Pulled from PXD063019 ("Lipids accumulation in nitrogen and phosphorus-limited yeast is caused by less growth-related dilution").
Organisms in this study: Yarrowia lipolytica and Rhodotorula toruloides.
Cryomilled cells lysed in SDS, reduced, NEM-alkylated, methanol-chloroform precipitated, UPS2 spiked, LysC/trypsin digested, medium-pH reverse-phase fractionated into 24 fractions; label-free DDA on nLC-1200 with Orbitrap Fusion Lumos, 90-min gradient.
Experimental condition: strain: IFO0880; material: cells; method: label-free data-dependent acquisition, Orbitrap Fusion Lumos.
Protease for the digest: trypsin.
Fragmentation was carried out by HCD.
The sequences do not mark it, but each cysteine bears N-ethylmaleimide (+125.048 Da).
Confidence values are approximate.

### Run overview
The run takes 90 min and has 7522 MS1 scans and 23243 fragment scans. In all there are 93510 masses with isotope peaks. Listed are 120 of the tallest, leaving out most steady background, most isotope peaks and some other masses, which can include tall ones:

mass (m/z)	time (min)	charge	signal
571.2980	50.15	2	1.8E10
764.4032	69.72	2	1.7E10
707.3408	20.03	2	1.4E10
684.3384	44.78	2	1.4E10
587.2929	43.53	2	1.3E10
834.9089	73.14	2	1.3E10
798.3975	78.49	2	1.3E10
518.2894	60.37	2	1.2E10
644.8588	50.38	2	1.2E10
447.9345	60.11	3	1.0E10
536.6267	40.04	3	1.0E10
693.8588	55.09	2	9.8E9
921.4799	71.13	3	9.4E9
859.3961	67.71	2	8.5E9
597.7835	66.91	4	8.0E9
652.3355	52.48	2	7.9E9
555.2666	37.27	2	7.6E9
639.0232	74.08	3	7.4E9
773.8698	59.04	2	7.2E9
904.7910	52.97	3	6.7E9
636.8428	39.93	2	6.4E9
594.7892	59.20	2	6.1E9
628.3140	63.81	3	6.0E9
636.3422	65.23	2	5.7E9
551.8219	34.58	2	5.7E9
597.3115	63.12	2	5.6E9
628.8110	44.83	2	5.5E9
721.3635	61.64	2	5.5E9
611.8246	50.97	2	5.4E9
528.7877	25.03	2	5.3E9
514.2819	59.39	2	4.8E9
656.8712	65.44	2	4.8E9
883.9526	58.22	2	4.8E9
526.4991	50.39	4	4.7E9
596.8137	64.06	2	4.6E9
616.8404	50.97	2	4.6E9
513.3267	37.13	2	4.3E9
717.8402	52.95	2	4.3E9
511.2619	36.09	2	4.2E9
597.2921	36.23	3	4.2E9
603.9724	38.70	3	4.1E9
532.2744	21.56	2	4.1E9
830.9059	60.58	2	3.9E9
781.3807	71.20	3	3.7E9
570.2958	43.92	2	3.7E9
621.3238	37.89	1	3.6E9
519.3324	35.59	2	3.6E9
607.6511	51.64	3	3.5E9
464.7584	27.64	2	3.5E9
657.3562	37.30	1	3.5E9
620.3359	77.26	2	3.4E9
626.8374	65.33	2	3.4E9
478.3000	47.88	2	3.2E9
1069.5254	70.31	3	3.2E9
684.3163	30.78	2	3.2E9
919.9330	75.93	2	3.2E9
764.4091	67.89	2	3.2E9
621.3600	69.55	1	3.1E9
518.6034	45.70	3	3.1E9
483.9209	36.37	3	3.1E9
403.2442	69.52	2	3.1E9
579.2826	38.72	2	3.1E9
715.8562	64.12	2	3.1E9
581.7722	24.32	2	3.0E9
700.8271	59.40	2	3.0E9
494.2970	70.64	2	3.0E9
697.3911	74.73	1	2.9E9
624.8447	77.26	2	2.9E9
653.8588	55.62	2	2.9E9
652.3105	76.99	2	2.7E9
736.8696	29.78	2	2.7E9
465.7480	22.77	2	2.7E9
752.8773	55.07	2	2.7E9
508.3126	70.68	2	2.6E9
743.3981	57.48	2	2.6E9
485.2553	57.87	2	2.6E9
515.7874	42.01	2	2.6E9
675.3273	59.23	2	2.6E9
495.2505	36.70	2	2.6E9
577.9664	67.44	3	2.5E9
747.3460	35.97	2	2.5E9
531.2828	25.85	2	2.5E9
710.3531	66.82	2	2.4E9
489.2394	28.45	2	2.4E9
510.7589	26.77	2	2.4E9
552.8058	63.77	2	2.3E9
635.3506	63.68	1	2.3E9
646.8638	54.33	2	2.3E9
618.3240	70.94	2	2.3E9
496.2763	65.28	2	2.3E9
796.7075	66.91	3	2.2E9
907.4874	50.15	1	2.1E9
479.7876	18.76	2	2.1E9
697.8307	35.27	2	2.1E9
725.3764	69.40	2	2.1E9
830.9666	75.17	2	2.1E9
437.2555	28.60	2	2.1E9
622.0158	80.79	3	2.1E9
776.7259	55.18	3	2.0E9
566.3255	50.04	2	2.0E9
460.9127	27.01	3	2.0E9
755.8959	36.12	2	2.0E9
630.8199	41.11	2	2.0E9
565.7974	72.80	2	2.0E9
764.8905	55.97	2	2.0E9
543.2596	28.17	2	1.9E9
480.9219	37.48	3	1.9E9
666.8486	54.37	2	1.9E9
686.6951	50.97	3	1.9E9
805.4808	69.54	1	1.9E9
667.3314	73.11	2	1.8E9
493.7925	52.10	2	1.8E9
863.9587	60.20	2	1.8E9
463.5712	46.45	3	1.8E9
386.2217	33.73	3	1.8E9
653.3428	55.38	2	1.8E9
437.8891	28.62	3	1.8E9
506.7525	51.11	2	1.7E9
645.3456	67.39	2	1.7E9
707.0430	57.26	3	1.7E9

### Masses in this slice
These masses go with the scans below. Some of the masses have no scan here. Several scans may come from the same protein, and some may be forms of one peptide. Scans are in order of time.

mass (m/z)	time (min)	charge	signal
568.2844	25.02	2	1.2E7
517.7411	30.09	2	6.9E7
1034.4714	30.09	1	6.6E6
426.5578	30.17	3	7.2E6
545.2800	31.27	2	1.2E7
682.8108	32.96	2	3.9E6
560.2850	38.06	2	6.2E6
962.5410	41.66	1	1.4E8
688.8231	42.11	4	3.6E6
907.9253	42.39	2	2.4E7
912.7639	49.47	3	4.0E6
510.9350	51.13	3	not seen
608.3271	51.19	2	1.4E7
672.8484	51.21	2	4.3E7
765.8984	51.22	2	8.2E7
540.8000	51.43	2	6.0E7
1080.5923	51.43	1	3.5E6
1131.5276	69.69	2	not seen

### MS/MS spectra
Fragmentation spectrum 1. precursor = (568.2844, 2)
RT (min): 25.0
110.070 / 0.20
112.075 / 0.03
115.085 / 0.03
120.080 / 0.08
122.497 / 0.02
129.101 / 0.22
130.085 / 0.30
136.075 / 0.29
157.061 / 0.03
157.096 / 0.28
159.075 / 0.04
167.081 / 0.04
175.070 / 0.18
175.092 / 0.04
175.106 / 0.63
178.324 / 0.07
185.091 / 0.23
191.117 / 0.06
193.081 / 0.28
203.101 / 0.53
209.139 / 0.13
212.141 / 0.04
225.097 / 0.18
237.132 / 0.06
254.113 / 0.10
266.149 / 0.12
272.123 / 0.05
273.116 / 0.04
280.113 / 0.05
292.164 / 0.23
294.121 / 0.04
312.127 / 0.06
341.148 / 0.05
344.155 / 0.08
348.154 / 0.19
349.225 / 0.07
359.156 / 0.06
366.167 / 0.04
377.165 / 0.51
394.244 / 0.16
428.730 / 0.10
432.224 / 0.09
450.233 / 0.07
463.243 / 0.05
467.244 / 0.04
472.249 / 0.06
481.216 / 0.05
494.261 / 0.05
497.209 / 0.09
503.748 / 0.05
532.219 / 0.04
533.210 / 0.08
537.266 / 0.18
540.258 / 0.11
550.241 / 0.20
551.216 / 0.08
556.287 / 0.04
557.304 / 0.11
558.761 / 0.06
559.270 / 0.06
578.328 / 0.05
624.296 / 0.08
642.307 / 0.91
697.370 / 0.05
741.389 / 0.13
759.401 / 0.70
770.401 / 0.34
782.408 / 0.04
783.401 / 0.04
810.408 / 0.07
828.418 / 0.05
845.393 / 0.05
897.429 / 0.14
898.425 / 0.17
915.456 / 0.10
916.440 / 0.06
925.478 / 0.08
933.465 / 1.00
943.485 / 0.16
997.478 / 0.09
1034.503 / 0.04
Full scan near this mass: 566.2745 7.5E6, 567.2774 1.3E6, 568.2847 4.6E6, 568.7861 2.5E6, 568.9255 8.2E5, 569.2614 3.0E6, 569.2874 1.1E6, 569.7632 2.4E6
Interpreted peaks: 136.075 -> imm(Y); 175.070 -> y2-H2O; 175.106 -> a2; 185.091 -> b2-H2O; 193.081 -> y2; 203.101 -> b2; 254.113 -> int. PSS-H2O; 266.149 -> int. PPA; 272.123 -> int. PSS; 280.113 -> y3; 292.164 -> int. YK; 348.154 -> b3-H2O; 359.156 -> y4-H2O; 366.167 -> b3; 377.165 -> y4; 394.244 -> int. KPPA; 428.730 -> b8^2; 450.233 -> int. PPAPS; 463.243 -> b9-H2O^2; 472.249 -> b9^2; 494.261 -> b4; 537.266 -> int. PPAPSS; 559.270 -> prec-H2O^2; 624.296 -> y7-H2O; 642.307 -> y7; 741.389 -> b7-H2O; 759.401 -> b7; 770.401 -> y8; 915.456 -> y9-H2O; 916.440 -> y9-NH3; 925.478 -> b9-H2O; 933.465 -> y9; 943.485 -> b9; 1034.503 -> y10
Best candidate: TTYKPPAPSSS
Probability correct: 0.99
From: Maintenance of telomere capping protein 1 (FGENESH: predicted gene_8.230, A0A0K3CFL7)

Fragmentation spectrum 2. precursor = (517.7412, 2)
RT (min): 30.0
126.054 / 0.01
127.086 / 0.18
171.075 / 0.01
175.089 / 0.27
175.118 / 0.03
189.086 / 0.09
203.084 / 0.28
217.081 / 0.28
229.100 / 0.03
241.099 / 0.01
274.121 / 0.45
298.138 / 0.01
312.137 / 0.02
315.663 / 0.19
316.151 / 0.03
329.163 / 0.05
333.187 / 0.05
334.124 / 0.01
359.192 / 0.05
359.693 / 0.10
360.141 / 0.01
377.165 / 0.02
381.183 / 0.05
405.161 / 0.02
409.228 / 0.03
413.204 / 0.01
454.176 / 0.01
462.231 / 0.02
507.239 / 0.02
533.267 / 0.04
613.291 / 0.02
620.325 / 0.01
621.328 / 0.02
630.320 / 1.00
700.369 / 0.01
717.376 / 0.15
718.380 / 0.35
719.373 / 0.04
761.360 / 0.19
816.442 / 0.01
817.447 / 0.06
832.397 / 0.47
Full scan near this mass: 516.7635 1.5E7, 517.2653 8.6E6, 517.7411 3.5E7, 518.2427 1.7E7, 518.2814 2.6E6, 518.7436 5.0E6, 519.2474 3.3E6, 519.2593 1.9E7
Interpreted peaks: 175.089 -> a2; 175.118 -> y1; 203.084 -> b2; 229.100 -> int. MP; 274.121 -> b3; 298.138 -> int. PAE; 315.663 -> y6^2; 333.187 -> y3; 334.124 -> int. MAM; 377.165 -> a4; 381.183 -> y7^2; 405.161 -> b4; 462.231 -> y4; 533.267 -> y5; 613.291 -> y6-NH3; 630.320 -> y6; 761.360 -> y7; 832.397 -> y8
Best candidate: AMAMPAEGTR
Probability correct: 0.99
From: AGC/Akt protein kinase (FGENESH: predicted gene_6.376, A0A0K3CF61)
Likely interfering peptide: SEVPLSDASK (2+, m/z 516.76): 217.081 -> b2; 316.151 -> b3; 413.204 -> b4; 507.239 -> y5; 620.325 -> y6; 717.376 -> y7; 816.442 -> y8

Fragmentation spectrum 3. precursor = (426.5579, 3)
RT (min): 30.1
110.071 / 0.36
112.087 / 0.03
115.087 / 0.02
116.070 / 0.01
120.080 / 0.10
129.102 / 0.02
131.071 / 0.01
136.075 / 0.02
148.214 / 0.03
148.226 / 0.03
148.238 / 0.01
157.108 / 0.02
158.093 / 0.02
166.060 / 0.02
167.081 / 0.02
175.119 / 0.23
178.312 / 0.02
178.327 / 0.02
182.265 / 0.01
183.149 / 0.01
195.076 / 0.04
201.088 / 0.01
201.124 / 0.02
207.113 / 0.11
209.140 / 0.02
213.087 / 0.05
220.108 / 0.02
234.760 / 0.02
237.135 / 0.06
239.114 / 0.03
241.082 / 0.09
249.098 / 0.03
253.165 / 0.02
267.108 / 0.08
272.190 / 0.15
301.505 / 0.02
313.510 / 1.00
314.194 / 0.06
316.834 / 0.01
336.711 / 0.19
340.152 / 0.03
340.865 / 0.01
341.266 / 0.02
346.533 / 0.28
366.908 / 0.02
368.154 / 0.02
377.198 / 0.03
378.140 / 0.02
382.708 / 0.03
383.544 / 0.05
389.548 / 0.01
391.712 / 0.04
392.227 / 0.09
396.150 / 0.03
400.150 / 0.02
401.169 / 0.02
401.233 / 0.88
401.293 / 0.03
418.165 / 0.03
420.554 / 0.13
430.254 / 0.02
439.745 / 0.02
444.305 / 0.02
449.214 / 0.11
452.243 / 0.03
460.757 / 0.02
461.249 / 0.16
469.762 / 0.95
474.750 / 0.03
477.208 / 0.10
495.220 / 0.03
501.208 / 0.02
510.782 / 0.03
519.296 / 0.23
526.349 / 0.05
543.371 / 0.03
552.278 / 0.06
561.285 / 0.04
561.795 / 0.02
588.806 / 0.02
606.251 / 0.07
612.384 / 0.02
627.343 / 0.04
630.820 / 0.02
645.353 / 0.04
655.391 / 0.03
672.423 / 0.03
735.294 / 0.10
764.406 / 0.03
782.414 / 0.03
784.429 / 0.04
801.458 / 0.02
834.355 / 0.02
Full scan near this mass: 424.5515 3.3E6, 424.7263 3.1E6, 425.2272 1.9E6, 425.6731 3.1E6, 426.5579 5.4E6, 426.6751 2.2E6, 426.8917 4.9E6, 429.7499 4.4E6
Interpreted peaks: 110.071 -> imm(H); 112.087 -> imm(R-NH3); 157.108 -> y1-H2O; 158.093 -> y1-NH3; 175.119 -> y1; 209.140 -> int. VH-CO; 213.087 -> a2; 237.135 -> int. VH; 239.114 -> int. HE-CO; 241.082 -> b2; 249.098 -> int. HE-H2O; 267.108 -> int. HE; 272.190 -> y4^2; 313.510 -> y7^3; 314.194 -> y2-NH3; 336.711 -> y5^2; 340.152 -> b3; 346.533 -> y8^3; 368.154 -> b6^2; 378.140 -> int. HEE-H2O; 389.548 -> y9^3; 392.227 -> y6-H2O^2; 396.150 -> int. HEE; 401.233 -> y6^2; 420.554 -> prec-H2O^3; 444.305 -> y3; 449.214 -> a4; 460.757 -> y7-H2O^2; 461.249 -> y7-NH3^2; 469.762 -> y7^2; 477.208 -> b4; 495.220 -> int. EVHE; 510.782 -> y8-NH3^2; 519.296 -> y8^2; 526.349 -> y4-NH3; 543.371 -> y4; 552.278 -> b9^2; 606.251 -> b5; 655.391 -> y5-NH3; 735.294 -> b6; 784.429 -> y6-NH3; 801.458 -> y6; 834.355 -> b7
Best candidate: (pyro)-QEVHEEVLRR
Probability correct: 0.99
From: FAD/NAD(P)-binding domain-containing protein (AAT19DRAFT_10017, A0A2T0A1M3)

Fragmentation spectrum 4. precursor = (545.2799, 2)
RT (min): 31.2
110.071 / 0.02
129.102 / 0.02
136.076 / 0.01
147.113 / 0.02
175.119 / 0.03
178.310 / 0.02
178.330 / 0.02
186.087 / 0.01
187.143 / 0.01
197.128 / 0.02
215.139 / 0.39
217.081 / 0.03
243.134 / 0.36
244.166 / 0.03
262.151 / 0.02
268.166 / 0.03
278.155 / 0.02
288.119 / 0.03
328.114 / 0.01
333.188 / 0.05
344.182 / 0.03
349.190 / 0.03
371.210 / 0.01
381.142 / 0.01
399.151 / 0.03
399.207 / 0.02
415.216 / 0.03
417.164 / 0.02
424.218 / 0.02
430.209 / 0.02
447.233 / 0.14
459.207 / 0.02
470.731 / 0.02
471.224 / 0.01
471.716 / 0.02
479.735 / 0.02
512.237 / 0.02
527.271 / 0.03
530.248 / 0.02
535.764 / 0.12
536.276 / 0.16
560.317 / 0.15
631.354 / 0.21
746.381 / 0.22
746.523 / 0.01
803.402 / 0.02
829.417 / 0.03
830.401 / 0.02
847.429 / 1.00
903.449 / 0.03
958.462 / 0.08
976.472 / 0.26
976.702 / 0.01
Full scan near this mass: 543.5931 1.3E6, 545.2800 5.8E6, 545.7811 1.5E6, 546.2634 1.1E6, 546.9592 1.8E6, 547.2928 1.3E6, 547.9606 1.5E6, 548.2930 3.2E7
Interpreted peaks: 175.119 -> y1; 186.087 -> int. NA; 215.139 -> a2; 217.081 -> int. TD; 243.134 -> b2; 262.151 -> y2; 288.119 -> int. TDA; 333.188 -> y3; 344.182 -> b3; 415.216 -> y8-H2O^2; 417.164 -> int. ETDA; 424.218 -> y8^2; 430.209 -> y4-NH3; 447.233 -> y4; 459.207 -> b4; 479.735 -> y9-H2O^2; 512.237 -> b5-H2O; 530.248 -> b5; 536.276 -> prec-H2O^2; 560.317 -> y5; 631.354 -> y6; 746.381 -> y7; 829.417 -> y8-H2O; 830.401 -> y8-NH3; 847.429 -> y8; 958.462 -> y9-H2O; 976.472 -> y9
Best candidate: IETDALNASR
Probability correct: 0.99
From: FAD/NAD(P)-binding domain-containing protein (AAT19DRAFT_10017, A0A2T0A1M3)

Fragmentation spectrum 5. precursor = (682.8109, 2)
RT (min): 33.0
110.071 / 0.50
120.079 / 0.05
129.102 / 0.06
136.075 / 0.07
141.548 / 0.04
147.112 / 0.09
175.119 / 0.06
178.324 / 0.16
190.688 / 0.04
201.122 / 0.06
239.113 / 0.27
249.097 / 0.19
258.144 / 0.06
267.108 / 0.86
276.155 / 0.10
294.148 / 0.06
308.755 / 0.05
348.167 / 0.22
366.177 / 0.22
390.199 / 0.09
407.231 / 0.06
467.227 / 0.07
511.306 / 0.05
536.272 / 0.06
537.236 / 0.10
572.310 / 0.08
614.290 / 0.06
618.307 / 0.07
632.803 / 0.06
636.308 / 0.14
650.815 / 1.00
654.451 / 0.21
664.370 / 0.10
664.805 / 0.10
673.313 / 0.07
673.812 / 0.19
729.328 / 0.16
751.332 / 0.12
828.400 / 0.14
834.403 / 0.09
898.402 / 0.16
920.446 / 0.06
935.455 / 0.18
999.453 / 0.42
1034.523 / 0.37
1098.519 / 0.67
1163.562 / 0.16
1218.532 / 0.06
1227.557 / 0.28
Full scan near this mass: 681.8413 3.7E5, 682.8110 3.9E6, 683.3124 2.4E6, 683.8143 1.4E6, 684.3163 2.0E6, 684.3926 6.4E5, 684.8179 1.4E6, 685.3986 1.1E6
Interpreted peaks: 110.071 -> imm(H); 120.079 -> imm(F); 129.102 -> y1-H2O; 147.112 -> y1; 201.122 -> int. VT; 239.113 -> a2; 249.097 -> b2-H2O; 258.144 -> y2-H2O; 267.108 -> b2; 276.155 -> y2; 348.167 -> b3-H2O; 366.177 -> b3; 390.199 -> y3; 467.227 -> b4; 537.236 -> y4; 572.310 -> y5-CH4SO; 614.290 -> b5; 636.308 -> y5; 650.815 -> prec-CH4SO^2; 673.812 -> prec-H2O^2; 729.328 -> b6; 751.332 -> y6; 828.400 -> b7; 834.403 -> y7-CH4SO; 898.402 -> y7; 935.455 -> y8-CH4SO; 999.453 -> y8; 1034.523 -> y9-CH4SO; 1098.519 -> y9; 1163.562 -> y10-CH4SO; 1218.532 -> b10; 1227.557 -> y10
Best candidate: HEVTFDVM(ox)NEK
Probability correct: 0.99
From: AGC/Akt protein kinase (FGENESH: predicted gene_6.376, A0A0K3CF61)

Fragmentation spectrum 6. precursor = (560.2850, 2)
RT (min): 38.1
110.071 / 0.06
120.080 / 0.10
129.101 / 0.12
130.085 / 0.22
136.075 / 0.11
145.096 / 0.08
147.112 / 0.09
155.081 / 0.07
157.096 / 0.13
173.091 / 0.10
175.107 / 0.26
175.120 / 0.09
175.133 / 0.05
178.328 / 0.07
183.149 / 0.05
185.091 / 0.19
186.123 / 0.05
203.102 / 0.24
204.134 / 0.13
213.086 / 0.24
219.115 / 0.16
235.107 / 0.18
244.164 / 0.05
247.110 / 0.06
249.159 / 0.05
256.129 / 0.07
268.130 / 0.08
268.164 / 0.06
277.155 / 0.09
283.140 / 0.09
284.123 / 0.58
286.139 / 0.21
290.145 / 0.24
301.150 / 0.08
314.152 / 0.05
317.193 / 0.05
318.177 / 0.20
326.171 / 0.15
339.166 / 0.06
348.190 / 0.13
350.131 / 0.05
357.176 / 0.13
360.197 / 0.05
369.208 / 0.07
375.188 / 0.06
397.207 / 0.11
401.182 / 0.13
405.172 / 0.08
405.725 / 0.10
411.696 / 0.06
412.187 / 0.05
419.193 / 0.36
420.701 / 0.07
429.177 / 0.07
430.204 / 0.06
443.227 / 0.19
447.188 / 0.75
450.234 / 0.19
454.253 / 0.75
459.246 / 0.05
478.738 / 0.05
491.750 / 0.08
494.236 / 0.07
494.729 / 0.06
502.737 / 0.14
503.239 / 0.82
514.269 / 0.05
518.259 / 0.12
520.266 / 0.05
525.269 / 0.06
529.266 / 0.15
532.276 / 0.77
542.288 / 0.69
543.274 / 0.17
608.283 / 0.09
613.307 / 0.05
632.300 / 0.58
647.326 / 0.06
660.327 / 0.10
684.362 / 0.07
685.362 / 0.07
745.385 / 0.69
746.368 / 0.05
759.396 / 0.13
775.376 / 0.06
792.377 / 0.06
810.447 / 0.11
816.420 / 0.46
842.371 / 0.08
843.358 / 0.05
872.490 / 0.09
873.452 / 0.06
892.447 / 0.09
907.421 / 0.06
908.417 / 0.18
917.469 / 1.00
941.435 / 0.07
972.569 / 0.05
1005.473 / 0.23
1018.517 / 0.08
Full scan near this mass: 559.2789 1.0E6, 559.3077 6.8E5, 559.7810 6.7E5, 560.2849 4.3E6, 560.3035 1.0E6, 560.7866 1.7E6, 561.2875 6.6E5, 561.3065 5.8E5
Interpreted peaks: 175.107 -> a2; 175.120 -> y1; 185.091 -> b2-H2O; 203.102 -> b2; 286.139 -> b3-H2O; 290.145 -> y2; 357.176 -> b4-H2O; 375.188 -> b4; 405.172 -> y3; 450.234 -> y8-H2O^2; 518.259 -> y4; 632.300 -> y5; 745.385 -> y6; 816.420 -> y7; 917.469 -> y8; 1018.517 -> y9
Best candidate: TTTALNLDDR
Probability correct: 0.99
From: Rho GTPase activation protein (AAT19DRAFT_12583, A0A2T0AGP9)

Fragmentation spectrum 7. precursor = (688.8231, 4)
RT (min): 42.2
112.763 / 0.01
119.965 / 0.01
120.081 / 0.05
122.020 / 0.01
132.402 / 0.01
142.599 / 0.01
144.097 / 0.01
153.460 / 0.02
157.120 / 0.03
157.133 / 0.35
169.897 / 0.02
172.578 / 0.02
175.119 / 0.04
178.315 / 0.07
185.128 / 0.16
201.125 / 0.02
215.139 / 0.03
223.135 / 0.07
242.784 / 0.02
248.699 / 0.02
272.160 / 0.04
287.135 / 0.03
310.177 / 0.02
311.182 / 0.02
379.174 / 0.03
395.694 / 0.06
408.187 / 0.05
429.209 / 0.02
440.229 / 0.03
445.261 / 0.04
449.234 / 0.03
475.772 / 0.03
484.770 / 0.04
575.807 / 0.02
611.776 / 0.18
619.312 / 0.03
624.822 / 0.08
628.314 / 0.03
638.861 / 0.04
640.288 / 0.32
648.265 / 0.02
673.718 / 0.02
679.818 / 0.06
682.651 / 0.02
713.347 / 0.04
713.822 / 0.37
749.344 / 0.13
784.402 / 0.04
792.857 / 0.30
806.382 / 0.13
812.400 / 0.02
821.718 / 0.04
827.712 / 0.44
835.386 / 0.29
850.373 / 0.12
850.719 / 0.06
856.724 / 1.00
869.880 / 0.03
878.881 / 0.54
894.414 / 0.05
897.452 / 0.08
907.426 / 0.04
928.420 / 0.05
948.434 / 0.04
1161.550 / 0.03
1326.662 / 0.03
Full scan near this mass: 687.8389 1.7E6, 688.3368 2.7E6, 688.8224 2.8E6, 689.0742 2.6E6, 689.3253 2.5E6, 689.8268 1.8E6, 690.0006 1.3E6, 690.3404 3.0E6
Interpreted peaks: 120.081 -> imm(F); 157.133 -> a2; 175.119 -> y1; 185.128 -> b2; 201.125 -> int. LS; 223.135 -> y4^2; 272.160 -> b3; 395.694 -> y7^2; 408.187 -> y11^3; 440.229 -> b8-H2O^2; 445.261 -> y4; 449.234 -> b8^2; 611.776 -> y11^2; 619.312 -> b12-H2O^2; 628.314 -> b12^2; 640.288 -> y12^2; 713.822 -> y13^2; 749.344 -> y14^2; 792.857 -> y15^2; 827.712 -> y23^3; 850.373 -> y16^2; 856.724 -> y24^3; 869.880 -> y17-H2O^2; 878.881 -> y17^2; 894.414 -> y25^3; 897.452 -> b8; 928.420 -> y18^2; 1326.662 -> b13
Best candidate: ALSPRPM(ox)QVGDSAFGPGYDETDGGRR
Probability correct: 0.99
From: BY PROTMAP: gi|342319870|gb|EGU11815.1| Proteophosphoglycan ppg4 [Rhodotorula glutinis ATCC 204091] (FGENESH: predicted gene_3.269, A0A0K3CBE7)

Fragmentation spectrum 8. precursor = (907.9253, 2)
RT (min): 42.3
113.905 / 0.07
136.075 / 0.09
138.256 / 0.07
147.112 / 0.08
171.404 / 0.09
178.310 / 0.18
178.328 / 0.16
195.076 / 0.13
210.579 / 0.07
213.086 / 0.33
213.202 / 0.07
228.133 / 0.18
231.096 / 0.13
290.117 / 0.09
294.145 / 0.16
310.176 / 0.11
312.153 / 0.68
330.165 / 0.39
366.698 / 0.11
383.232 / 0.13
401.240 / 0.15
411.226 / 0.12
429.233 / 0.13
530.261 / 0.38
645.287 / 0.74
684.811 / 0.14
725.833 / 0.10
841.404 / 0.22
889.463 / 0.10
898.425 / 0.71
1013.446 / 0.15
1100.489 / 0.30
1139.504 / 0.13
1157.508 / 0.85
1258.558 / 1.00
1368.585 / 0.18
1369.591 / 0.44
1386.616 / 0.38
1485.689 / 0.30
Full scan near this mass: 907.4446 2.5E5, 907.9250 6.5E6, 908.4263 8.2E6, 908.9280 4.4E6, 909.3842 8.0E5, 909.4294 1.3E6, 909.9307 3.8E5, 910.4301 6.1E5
Interpreted peaks: 136.075 -> imm(Y); 147.112 -> y1; 213.086 -> b2-H2O; 228.133 -> int. VQ; 231.096 -> b2; 310.176 -> y2; 312.153 -> b3-H2O; 330.165 -> b3; 401.240 -> a4; 411.226 -> b4-H2O; 429.233 -> b4; 530.261 -> y4; 645.287 -> y5; 684.811 -> y13-H2O^2; 841.404 -> y7; 898.425 -> y8; 1013.446 -> y9; 1100.489 -> y10; 1139.504 -> y11-H2O; 1157.508 -> y11; 1258.558 -> y12; 1369.591 -> y13-NH3; 1386.616 -> y13; 1485.689 -> y14
Best candidate: ETVVQTGSDGPVDGYYK
Probability correct: 0.99
From: FAD/NAD(P)-binding domain-containing protein (AAT19DRAFT_10017, A0A2T0A1M3)

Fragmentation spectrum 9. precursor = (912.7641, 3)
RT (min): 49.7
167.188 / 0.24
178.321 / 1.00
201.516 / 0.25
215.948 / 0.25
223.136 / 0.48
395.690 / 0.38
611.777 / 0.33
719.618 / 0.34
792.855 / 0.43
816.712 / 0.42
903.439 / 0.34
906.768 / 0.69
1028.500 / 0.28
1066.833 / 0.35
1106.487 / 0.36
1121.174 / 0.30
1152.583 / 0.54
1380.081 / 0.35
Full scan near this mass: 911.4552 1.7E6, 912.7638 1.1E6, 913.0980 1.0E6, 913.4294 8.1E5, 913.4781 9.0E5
Relative to scan 7, this peptide measures about 15.99 Da lighter. The peaks in common include scan 7's y4^2, y7^2, y11^2 and y15^2.
Interpreted peaks: 223.136 -> y4^2; 395.690 -> y7^2; 611.777 -> y11^2; 792.855 -> y15^2; 906.768 -> prec-H2O^3; 1106.487 -> y21^2; 1152.583 -> b11
Best candidate: ALSPRPMQVGDSAFGPGYDETDGGRR
Probability correct: 0.60
From: BY PROTMAP: gi|342319870|gb|EGU11815.1| Proteophosphoglycan ppg4 [Rhodotorula glutinis ATCC 204091] (FGENESH: predicted gene_3.269, A0A0K3CBE7), if the peptide is right

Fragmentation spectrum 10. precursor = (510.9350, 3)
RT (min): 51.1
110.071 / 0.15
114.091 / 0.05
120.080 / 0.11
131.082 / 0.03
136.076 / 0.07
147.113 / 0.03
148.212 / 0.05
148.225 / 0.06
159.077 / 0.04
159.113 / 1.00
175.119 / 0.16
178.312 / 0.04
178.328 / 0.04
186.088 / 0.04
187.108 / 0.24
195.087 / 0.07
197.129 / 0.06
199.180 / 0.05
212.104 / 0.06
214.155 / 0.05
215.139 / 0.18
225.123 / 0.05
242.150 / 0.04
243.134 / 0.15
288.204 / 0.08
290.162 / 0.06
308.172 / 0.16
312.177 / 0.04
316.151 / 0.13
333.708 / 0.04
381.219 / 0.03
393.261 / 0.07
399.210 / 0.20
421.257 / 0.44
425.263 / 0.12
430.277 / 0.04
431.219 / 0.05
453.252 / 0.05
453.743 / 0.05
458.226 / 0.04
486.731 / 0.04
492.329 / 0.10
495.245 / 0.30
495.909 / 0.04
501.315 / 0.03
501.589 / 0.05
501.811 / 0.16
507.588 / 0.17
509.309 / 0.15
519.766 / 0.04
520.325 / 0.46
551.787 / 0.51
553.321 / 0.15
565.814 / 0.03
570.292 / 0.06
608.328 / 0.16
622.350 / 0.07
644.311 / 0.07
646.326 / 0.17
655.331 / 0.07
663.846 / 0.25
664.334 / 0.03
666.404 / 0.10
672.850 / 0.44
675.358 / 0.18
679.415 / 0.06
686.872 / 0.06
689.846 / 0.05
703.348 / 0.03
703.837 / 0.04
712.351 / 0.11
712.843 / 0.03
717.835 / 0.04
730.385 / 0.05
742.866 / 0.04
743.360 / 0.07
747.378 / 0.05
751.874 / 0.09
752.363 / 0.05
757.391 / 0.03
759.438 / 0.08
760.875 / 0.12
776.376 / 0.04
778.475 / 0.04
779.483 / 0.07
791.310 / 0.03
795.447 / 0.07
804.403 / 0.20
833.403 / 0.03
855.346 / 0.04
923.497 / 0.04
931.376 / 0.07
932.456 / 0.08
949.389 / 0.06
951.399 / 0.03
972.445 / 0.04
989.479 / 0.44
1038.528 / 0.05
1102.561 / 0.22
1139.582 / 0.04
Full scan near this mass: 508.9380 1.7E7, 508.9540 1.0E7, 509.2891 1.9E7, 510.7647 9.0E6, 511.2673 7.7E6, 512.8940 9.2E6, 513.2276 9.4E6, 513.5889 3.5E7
Interpreted peaks: 110.071 -> imm(H); 136.076 -> imm(Y); 159.113 -> a2; 175.119 -> y1; 186.088 -> int. GQ; 187.108 -> b2; 215.139 -> int. EI-CO; 225.123 -> int. EI-H2O; 243.134 -> int. EI; 312.177 -> y2; 316.151 -> b3; 399.210 -> y3; 486.731 -> y8-NH3^2; 495.245 -> y8^2; 551.787 -> y9^2; 608.328 -> y10^2; 663.846 -> y11-H2O^2; 664.334 -> y11-NH3^2; 672.850 -> y11^2; 675.358 -> y5; 804.403 -> y6; 932.456 -> y7; 972.445 -> y8-NH3; 989.479 -> y8; 1102.561 -> y9
Best candidate: SVEIIGQEYISHR
Probability correct: 0.99
From: Maintenance of telomere capping protein 1 (FGENESH: predicted gene_8.230, A0A0K3CFL7)

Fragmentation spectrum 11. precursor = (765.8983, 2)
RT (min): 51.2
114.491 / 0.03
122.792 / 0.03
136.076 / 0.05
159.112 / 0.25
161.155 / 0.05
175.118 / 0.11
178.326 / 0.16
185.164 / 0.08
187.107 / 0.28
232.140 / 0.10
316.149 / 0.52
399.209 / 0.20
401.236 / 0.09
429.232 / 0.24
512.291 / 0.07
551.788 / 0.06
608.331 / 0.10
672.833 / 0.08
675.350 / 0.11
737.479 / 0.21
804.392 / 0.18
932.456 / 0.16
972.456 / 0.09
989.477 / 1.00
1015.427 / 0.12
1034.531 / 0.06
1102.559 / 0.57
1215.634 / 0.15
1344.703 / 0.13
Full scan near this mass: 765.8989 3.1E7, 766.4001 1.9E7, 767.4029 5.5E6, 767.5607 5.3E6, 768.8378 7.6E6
Same neutral mass as scan 10, in a different charge state and at about the same time. The peaks in common include that scan's y3, y5, y6, y7, y8, y9, y9^2 and y10^2.
Interpreted peaks: 136.076 -> imm(Y); 159.112 -> a2; 175.118 -> y1; 187.107 -> b2; 316.149 -> b3; 399.209 -> y3; 401.236 -> a4; 429.232 -> b4; 512.291 -> y4; 551.788 -> y9^2; 608.331 -> y10^2; 675.350 -> y5; 804.392 -> y6; 932.456 -> y7; 972.456 -> y8-NH3; 989.477 -> y8; 1102.559 -> y9; 1215.634 -> y10
Best candidate: SVEIIGQEYISHR
Probability correct: 0.99
From: Maintenance of telomere capping protein 1 (FGENESH: predicted gene_8.230, A0A0K3CFL7)

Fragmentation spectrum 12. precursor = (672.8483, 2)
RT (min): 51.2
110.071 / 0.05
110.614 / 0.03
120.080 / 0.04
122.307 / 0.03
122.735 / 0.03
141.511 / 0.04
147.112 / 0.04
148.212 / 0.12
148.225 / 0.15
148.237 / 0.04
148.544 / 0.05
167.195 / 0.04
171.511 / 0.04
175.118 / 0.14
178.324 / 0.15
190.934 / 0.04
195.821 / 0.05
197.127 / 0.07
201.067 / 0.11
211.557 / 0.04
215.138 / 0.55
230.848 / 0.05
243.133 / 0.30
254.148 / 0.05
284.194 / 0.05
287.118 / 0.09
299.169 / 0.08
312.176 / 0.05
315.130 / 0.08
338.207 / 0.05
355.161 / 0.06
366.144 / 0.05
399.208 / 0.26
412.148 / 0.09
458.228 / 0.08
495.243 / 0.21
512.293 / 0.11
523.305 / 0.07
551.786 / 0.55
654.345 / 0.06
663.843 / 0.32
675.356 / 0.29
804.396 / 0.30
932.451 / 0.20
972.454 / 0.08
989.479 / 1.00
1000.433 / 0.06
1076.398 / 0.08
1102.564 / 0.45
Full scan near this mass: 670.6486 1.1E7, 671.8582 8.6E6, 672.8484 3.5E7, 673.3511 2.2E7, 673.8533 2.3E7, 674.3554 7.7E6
Compared with scan 11, this peptide measures about 186.10 Da lighter. The two peak together, so the shorter may have broken off the longer in the ion source. Recurring here: scan 11's y3, y4, y5, y6, y7, y8, y9 and y9^2. Shifted by that mass: that scan's b4 to 243.133 (b2 here).
Interpreted peaks: 110.071 -> imm(H); 175.118 -> y1; 215.138 -> a2; 243.133 -> b2; 284.194 -> int. IIG; 299.169 -> int. IGQ; 312.176 -> y2; 315.130 -> int. GQE; 338.207 -> b3-H2O; 399.208 -> y3; 495.243 -> y8^2; 512.293 -> y4; 551.786 -> y9^2; 663.843 -> prec-H2O^2; 675.356 -> y5; 804.396 -> y6; 932.451 -> y7; 972.454 -> y8-NH3; 989.479 -> y8; 1102.564 -> y9
Best candidate: EIIGQEYISHR
Probability correct: 0.99
From: Maintenance of telomere capping protein 1 (FGENESH: predicted gene_8.230, A0A0K3CFL7)

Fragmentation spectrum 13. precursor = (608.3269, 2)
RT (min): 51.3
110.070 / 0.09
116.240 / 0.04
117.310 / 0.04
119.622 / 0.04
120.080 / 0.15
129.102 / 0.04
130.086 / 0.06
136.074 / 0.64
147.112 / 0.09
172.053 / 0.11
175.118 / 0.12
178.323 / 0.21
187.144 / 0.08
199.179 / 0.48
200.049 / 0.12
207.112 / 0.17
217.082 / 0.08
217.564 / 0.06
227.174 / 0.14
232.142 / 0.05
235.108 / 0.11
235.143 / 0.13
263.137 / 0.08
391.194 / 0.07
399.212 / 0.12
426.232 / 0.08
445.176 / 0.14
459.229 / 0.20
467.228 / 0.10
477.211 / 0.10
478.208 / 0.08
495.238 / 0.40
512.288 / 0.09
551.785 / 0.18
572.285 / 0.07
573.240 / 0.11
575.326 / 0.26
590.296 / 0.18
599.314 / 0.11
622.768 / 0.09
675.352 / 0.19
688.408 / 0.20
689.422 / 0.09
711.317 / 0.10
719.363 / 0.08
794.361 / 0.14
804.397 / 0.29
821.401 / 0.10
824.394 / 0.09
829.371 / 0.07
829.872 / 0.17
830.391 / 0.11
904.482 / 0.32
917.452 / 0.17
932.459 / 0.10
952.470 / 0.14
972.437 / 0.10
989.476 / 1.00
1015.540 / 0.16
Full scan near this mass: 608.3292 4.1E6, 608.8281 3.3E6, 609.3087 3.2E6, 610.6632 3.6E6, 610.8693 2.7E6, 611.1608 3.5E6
Against scan 12, the neutral mass is about 129.04 Da lighter. The two peak together, so the shorter may have broken off the longer in the ion source. Recurring here: scan 12's y3, y4, y5, y6, y7, y8, y8^2 and y9^2.
Interpreted peaks: 110.070 -> imm(H); 136.074 -> imm(Y); 175.118 -> y1; 199.179 -> a2; 227.174 -> b2; 399.212 -> y3; 495.238 -> y8^2; 512.288 -> y4; 551.785 -> y9^2; 599.314 -> prec-H2O^2; 675.352 -> y5; 804.397 -> y6; 904.482 -> b8; 932.459 -> y7; 972.437 -> y8-NH3; 989.476 -> y8
Best candidate: IIGQEYISHR
Probability correct: 0.99
From: Maintenance of telomere capping protein 1 (FGENESH: predicted gene_8.230, A0A0K3CFL7)

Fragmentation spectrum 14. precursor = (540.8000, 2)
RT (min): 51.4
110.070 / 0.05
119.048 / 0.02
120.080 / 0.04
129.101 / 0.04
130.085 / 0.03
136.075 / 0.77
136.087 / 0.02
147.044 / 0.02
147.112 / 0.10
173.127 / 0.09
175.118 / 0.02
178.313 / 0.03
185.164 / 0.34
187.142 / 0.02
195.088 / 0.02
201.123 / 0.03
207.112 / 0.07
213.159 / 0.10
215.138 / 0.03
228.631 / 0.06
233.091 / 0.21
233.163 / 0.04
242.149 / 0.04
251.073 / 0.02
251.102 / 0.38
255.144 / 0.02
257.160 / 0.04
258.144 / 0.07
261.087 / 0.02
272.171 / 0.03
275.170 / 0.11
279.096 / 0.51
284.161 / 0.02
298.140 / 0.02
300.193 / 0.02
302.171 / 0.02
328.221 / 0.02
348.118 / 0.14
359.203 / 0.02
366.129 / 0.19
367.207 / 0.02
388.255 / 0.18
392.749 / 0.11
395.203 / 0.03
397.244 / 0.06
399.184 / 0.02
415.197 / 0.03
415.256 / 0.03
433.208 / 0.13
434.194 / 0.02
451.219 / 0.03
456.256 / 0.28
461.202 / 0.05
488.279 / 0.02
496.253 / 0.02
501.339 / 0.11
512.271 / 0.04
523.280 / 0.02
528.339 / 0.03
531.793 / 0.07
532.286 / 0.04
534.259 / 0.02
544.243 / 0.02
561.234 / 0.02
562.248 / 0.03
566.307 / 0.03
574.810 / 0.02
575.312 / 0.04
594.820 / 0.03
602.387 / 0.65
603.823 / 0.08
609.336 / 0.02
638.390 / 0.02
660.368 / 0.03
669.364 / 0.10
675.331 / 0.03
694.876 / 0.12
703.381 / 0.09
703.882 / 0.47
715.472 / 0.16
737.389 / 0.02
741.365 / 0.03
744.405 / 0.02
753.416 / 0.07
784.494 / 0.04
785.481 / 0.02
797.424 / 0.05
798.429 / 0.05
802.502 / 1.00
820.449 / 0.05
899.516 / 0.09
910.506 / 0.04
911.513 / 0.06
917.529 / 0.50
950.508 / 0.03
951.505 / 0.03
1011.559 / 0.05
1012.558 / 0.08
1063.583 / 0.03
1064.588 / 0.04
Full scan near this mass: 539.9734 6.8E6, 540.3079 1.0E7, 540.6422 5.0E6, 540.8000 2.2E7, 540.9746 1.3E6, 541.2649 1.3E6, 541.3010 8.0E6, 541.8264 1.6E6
Interpreted peaks: 129.101 -> y1-H2O; 130.085 -> y1-NH3; 136.075 -> imm(Y); 147.112 -> y1; 173.127 -> int. SI-CO; 187.142 -> int. IT-CO; 201.123 -> int. SI; 215.138 -> int. IT; 242.149 -> int. LQ; 251.102 -> a2; 257.160 -> y2-H2O; 258.144 -> y2-NH3; 261.087 -> b2-H2O; 275.170 -> y2; 279.096 -> b2; 284.161 -> int. SIT-H2O; 302.171 -> int. SIT; 328.221 -> int. ITI; 348.118 -> b3-H2O; 366.129 -> b3; 388.255 -> y3; 392.749 -> y7-H2O^2; 415.256 -> int. SITI; 461.202 -> b4-H2O; 501.339 -> y4; 531.793 -> prec-H2O^2; 532.286 -> prec-NH3^2; 562.248 -> b5-H2O; 602.387 -> y5; 675.331 -> b6-H2O; 715.472 -> y6; 784.494 -> y7-H2O; 785.481 -> y7-NH3; 802.502 -> y7; 899.516 -> y8-H2O; 917.529 -> y8
Best candidate: YDSITILQK
Probability correct: 0.99
From: Anp1-domain containing protein (FGENESH: predicted gene_10.108, A0A0K3CLU7)

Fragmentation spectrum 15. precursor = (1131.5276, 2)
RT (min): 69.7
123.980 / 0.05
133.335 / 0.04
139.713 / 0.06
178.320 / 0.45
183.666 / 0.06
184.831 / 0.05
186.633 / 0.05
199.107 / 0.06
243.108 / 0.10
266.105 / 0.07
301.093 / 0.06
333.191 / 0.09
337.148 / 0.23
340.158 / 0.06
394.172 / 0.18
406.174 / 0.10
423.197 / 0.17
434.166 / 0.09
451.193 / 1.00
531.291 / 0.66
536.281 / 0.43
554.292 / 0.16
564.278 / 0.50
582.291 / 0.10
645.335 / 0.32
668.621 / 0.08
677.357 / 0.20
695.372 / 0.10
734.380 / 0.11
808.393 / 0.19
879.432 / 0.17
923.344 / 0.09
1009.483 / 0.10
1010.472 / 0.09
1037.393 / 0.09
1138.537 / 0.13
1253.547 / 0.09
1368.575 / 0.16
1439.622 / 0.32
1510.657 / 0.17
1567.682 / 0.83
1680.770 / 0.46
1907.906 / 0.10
Interpreted peaks: 199.107 -> a2; 243.108 -> int. QGG; 333.191 -> y2; 337.148 -> b3-H2O; 340.158 -> int. PQGG; 394.172 -> b4-H2O; 451.193 -> b5-H2O; 531.291 -> y4; 554.292 -> a6; 564.278 -> b6-H2O; 582.291 -> b6; 645.335 -> y5; 677.357 -> b7-H2O; 695.372 -> b7; 734.380 -> b8-H2O; 808.393 -> y6; 879.432 -> y7; 1009.483 -> b11; 1010.472 -> y8; 1138.537 -> y9; 1253.547 -> y10; 1368.575 -> y11; 1439.622 -> y12; 1510.657 -> y13; 1567.682 -> y14; 1680.770 -> y15; 1907.906 -> y18
Best candidate: EPQGGILGAADDQMAYNPTWK
Probability correct: 0.99
From: AGC/Akt protein kinase (FGENESH: predicted gene_6.376, A0A0K3CF61)

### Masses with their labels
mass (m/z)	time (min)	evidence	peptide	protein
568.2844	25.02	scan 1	TTYKPPAPSSS	Maintenance of telomere capping protein 1 (A0A0K3CFL7)
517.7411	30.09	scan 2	AMAMPAEGTR	AGC/Akt protein kinase (A0A0K3CF61)
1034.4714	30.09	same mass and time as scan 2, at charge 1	AMAMPAEGTR	AGC/Akt protein kinase (A0A0K3CF61)
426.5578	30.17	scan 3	(pyro)-QEVHEEVLRR	FAD/NAD(P)-binding domain-containing protein (A0A2T0A1M3)
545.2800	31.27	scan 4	IETDALNASR	FAD/NAD(P)-binding domain-containing protein (A0A2T0A1M3)
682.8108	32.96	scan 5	HEVTFDVM(ox)NEK	AGC/Akt protein kinase (A0A0K3CF61)
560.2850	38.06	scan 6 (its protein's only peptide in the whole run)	TTTALNLDDR	Rho GTPase activation protein (A0A2T0AGP9) (rests on one peptide)
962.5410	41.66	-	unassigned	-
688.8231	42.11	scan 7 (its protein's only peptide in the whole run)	ALSPRPM(ox)QVGDSAFGPGYDETDGGRR	BY PROTMAP: gi|342319870|gb|EGU11815.1| Proteophosphoglycan ppg4 [Rhodotorula glutinis ATCC 204091] (A0A0K3CBE7) (rests on one peptide)
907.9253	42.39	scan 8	ETVVQTGSDGPVDGYYK	FAD/NAD(P)-binding domain-containing protein (A0A2T0A1M3)
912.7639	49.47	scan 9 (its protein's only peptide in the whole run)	ALSPRPMQVGDSAFGPGYDETDGGRR (uncertain)	BY PROTMAP: gi|342319870|gb|EGU11815.1| Proteophosphoglycan ppg4 [Rhodotorula glutinis ATCC 204091] (A0A0K3CBE7), if the peptide is right (rests on one peptide)
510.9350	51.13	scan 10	SVEIIGQEYISHR	Maintenance of telomere capping protein 1 (A0A0K3CFL7)
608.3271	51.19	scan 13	IIGQEYISHR	Maintenance of telomere capping protein 1 (A0A0K3CFL7)
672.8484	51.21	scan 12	EIIGQEYISHR	Maintenance of telomere capping protein 1 (A0A0K3CFL7)
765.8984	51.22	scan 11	SVEIIGQEYISHR	Maintenance of telomere capping protein 1 (A0A0K3CFL7)
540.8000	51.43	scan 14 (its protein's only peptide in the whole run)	YDSITILQK	Anp1-domain containing protein (A0A0K3CLU7) (rests on one peptide)
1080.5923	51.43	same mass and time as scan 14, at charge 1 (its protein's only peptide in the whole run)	YDSITILQK	Anp1-domain containing protein (A0A0K3CLU7) (rests on one peptide)
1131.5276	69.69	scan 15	EPQGGILGAADDQMAYNPTWK	AGC/Akt protein kinase (A0A0K3CF61)

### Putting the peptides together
- Scans 1, 10, 11, 12 and 13: 4 peptides of Maintenance of telomere capping protein 1 (FGENESH: predicted gene_8.230, A0A0K3CFL7). These scans cover residues 406-416 and 510-522 of its 572 residues.
- Scans 2, 5 and 15: 3 peptides of AGC/Akt protein kinase (FGENESH: predicted gene_6.376, A0A0K3CF61). These scans cover residues 213-222 and 290-321 of its 815 residues.
- Scans 3, 4 and 8: 3 peptides of FAD/NAD(P)-binding domain-containing protein (AAT19DRAFT_10017, A0A2T0A1M3). These scans cover residues 248-257, 387-396 and 438-454 of its 469 residues.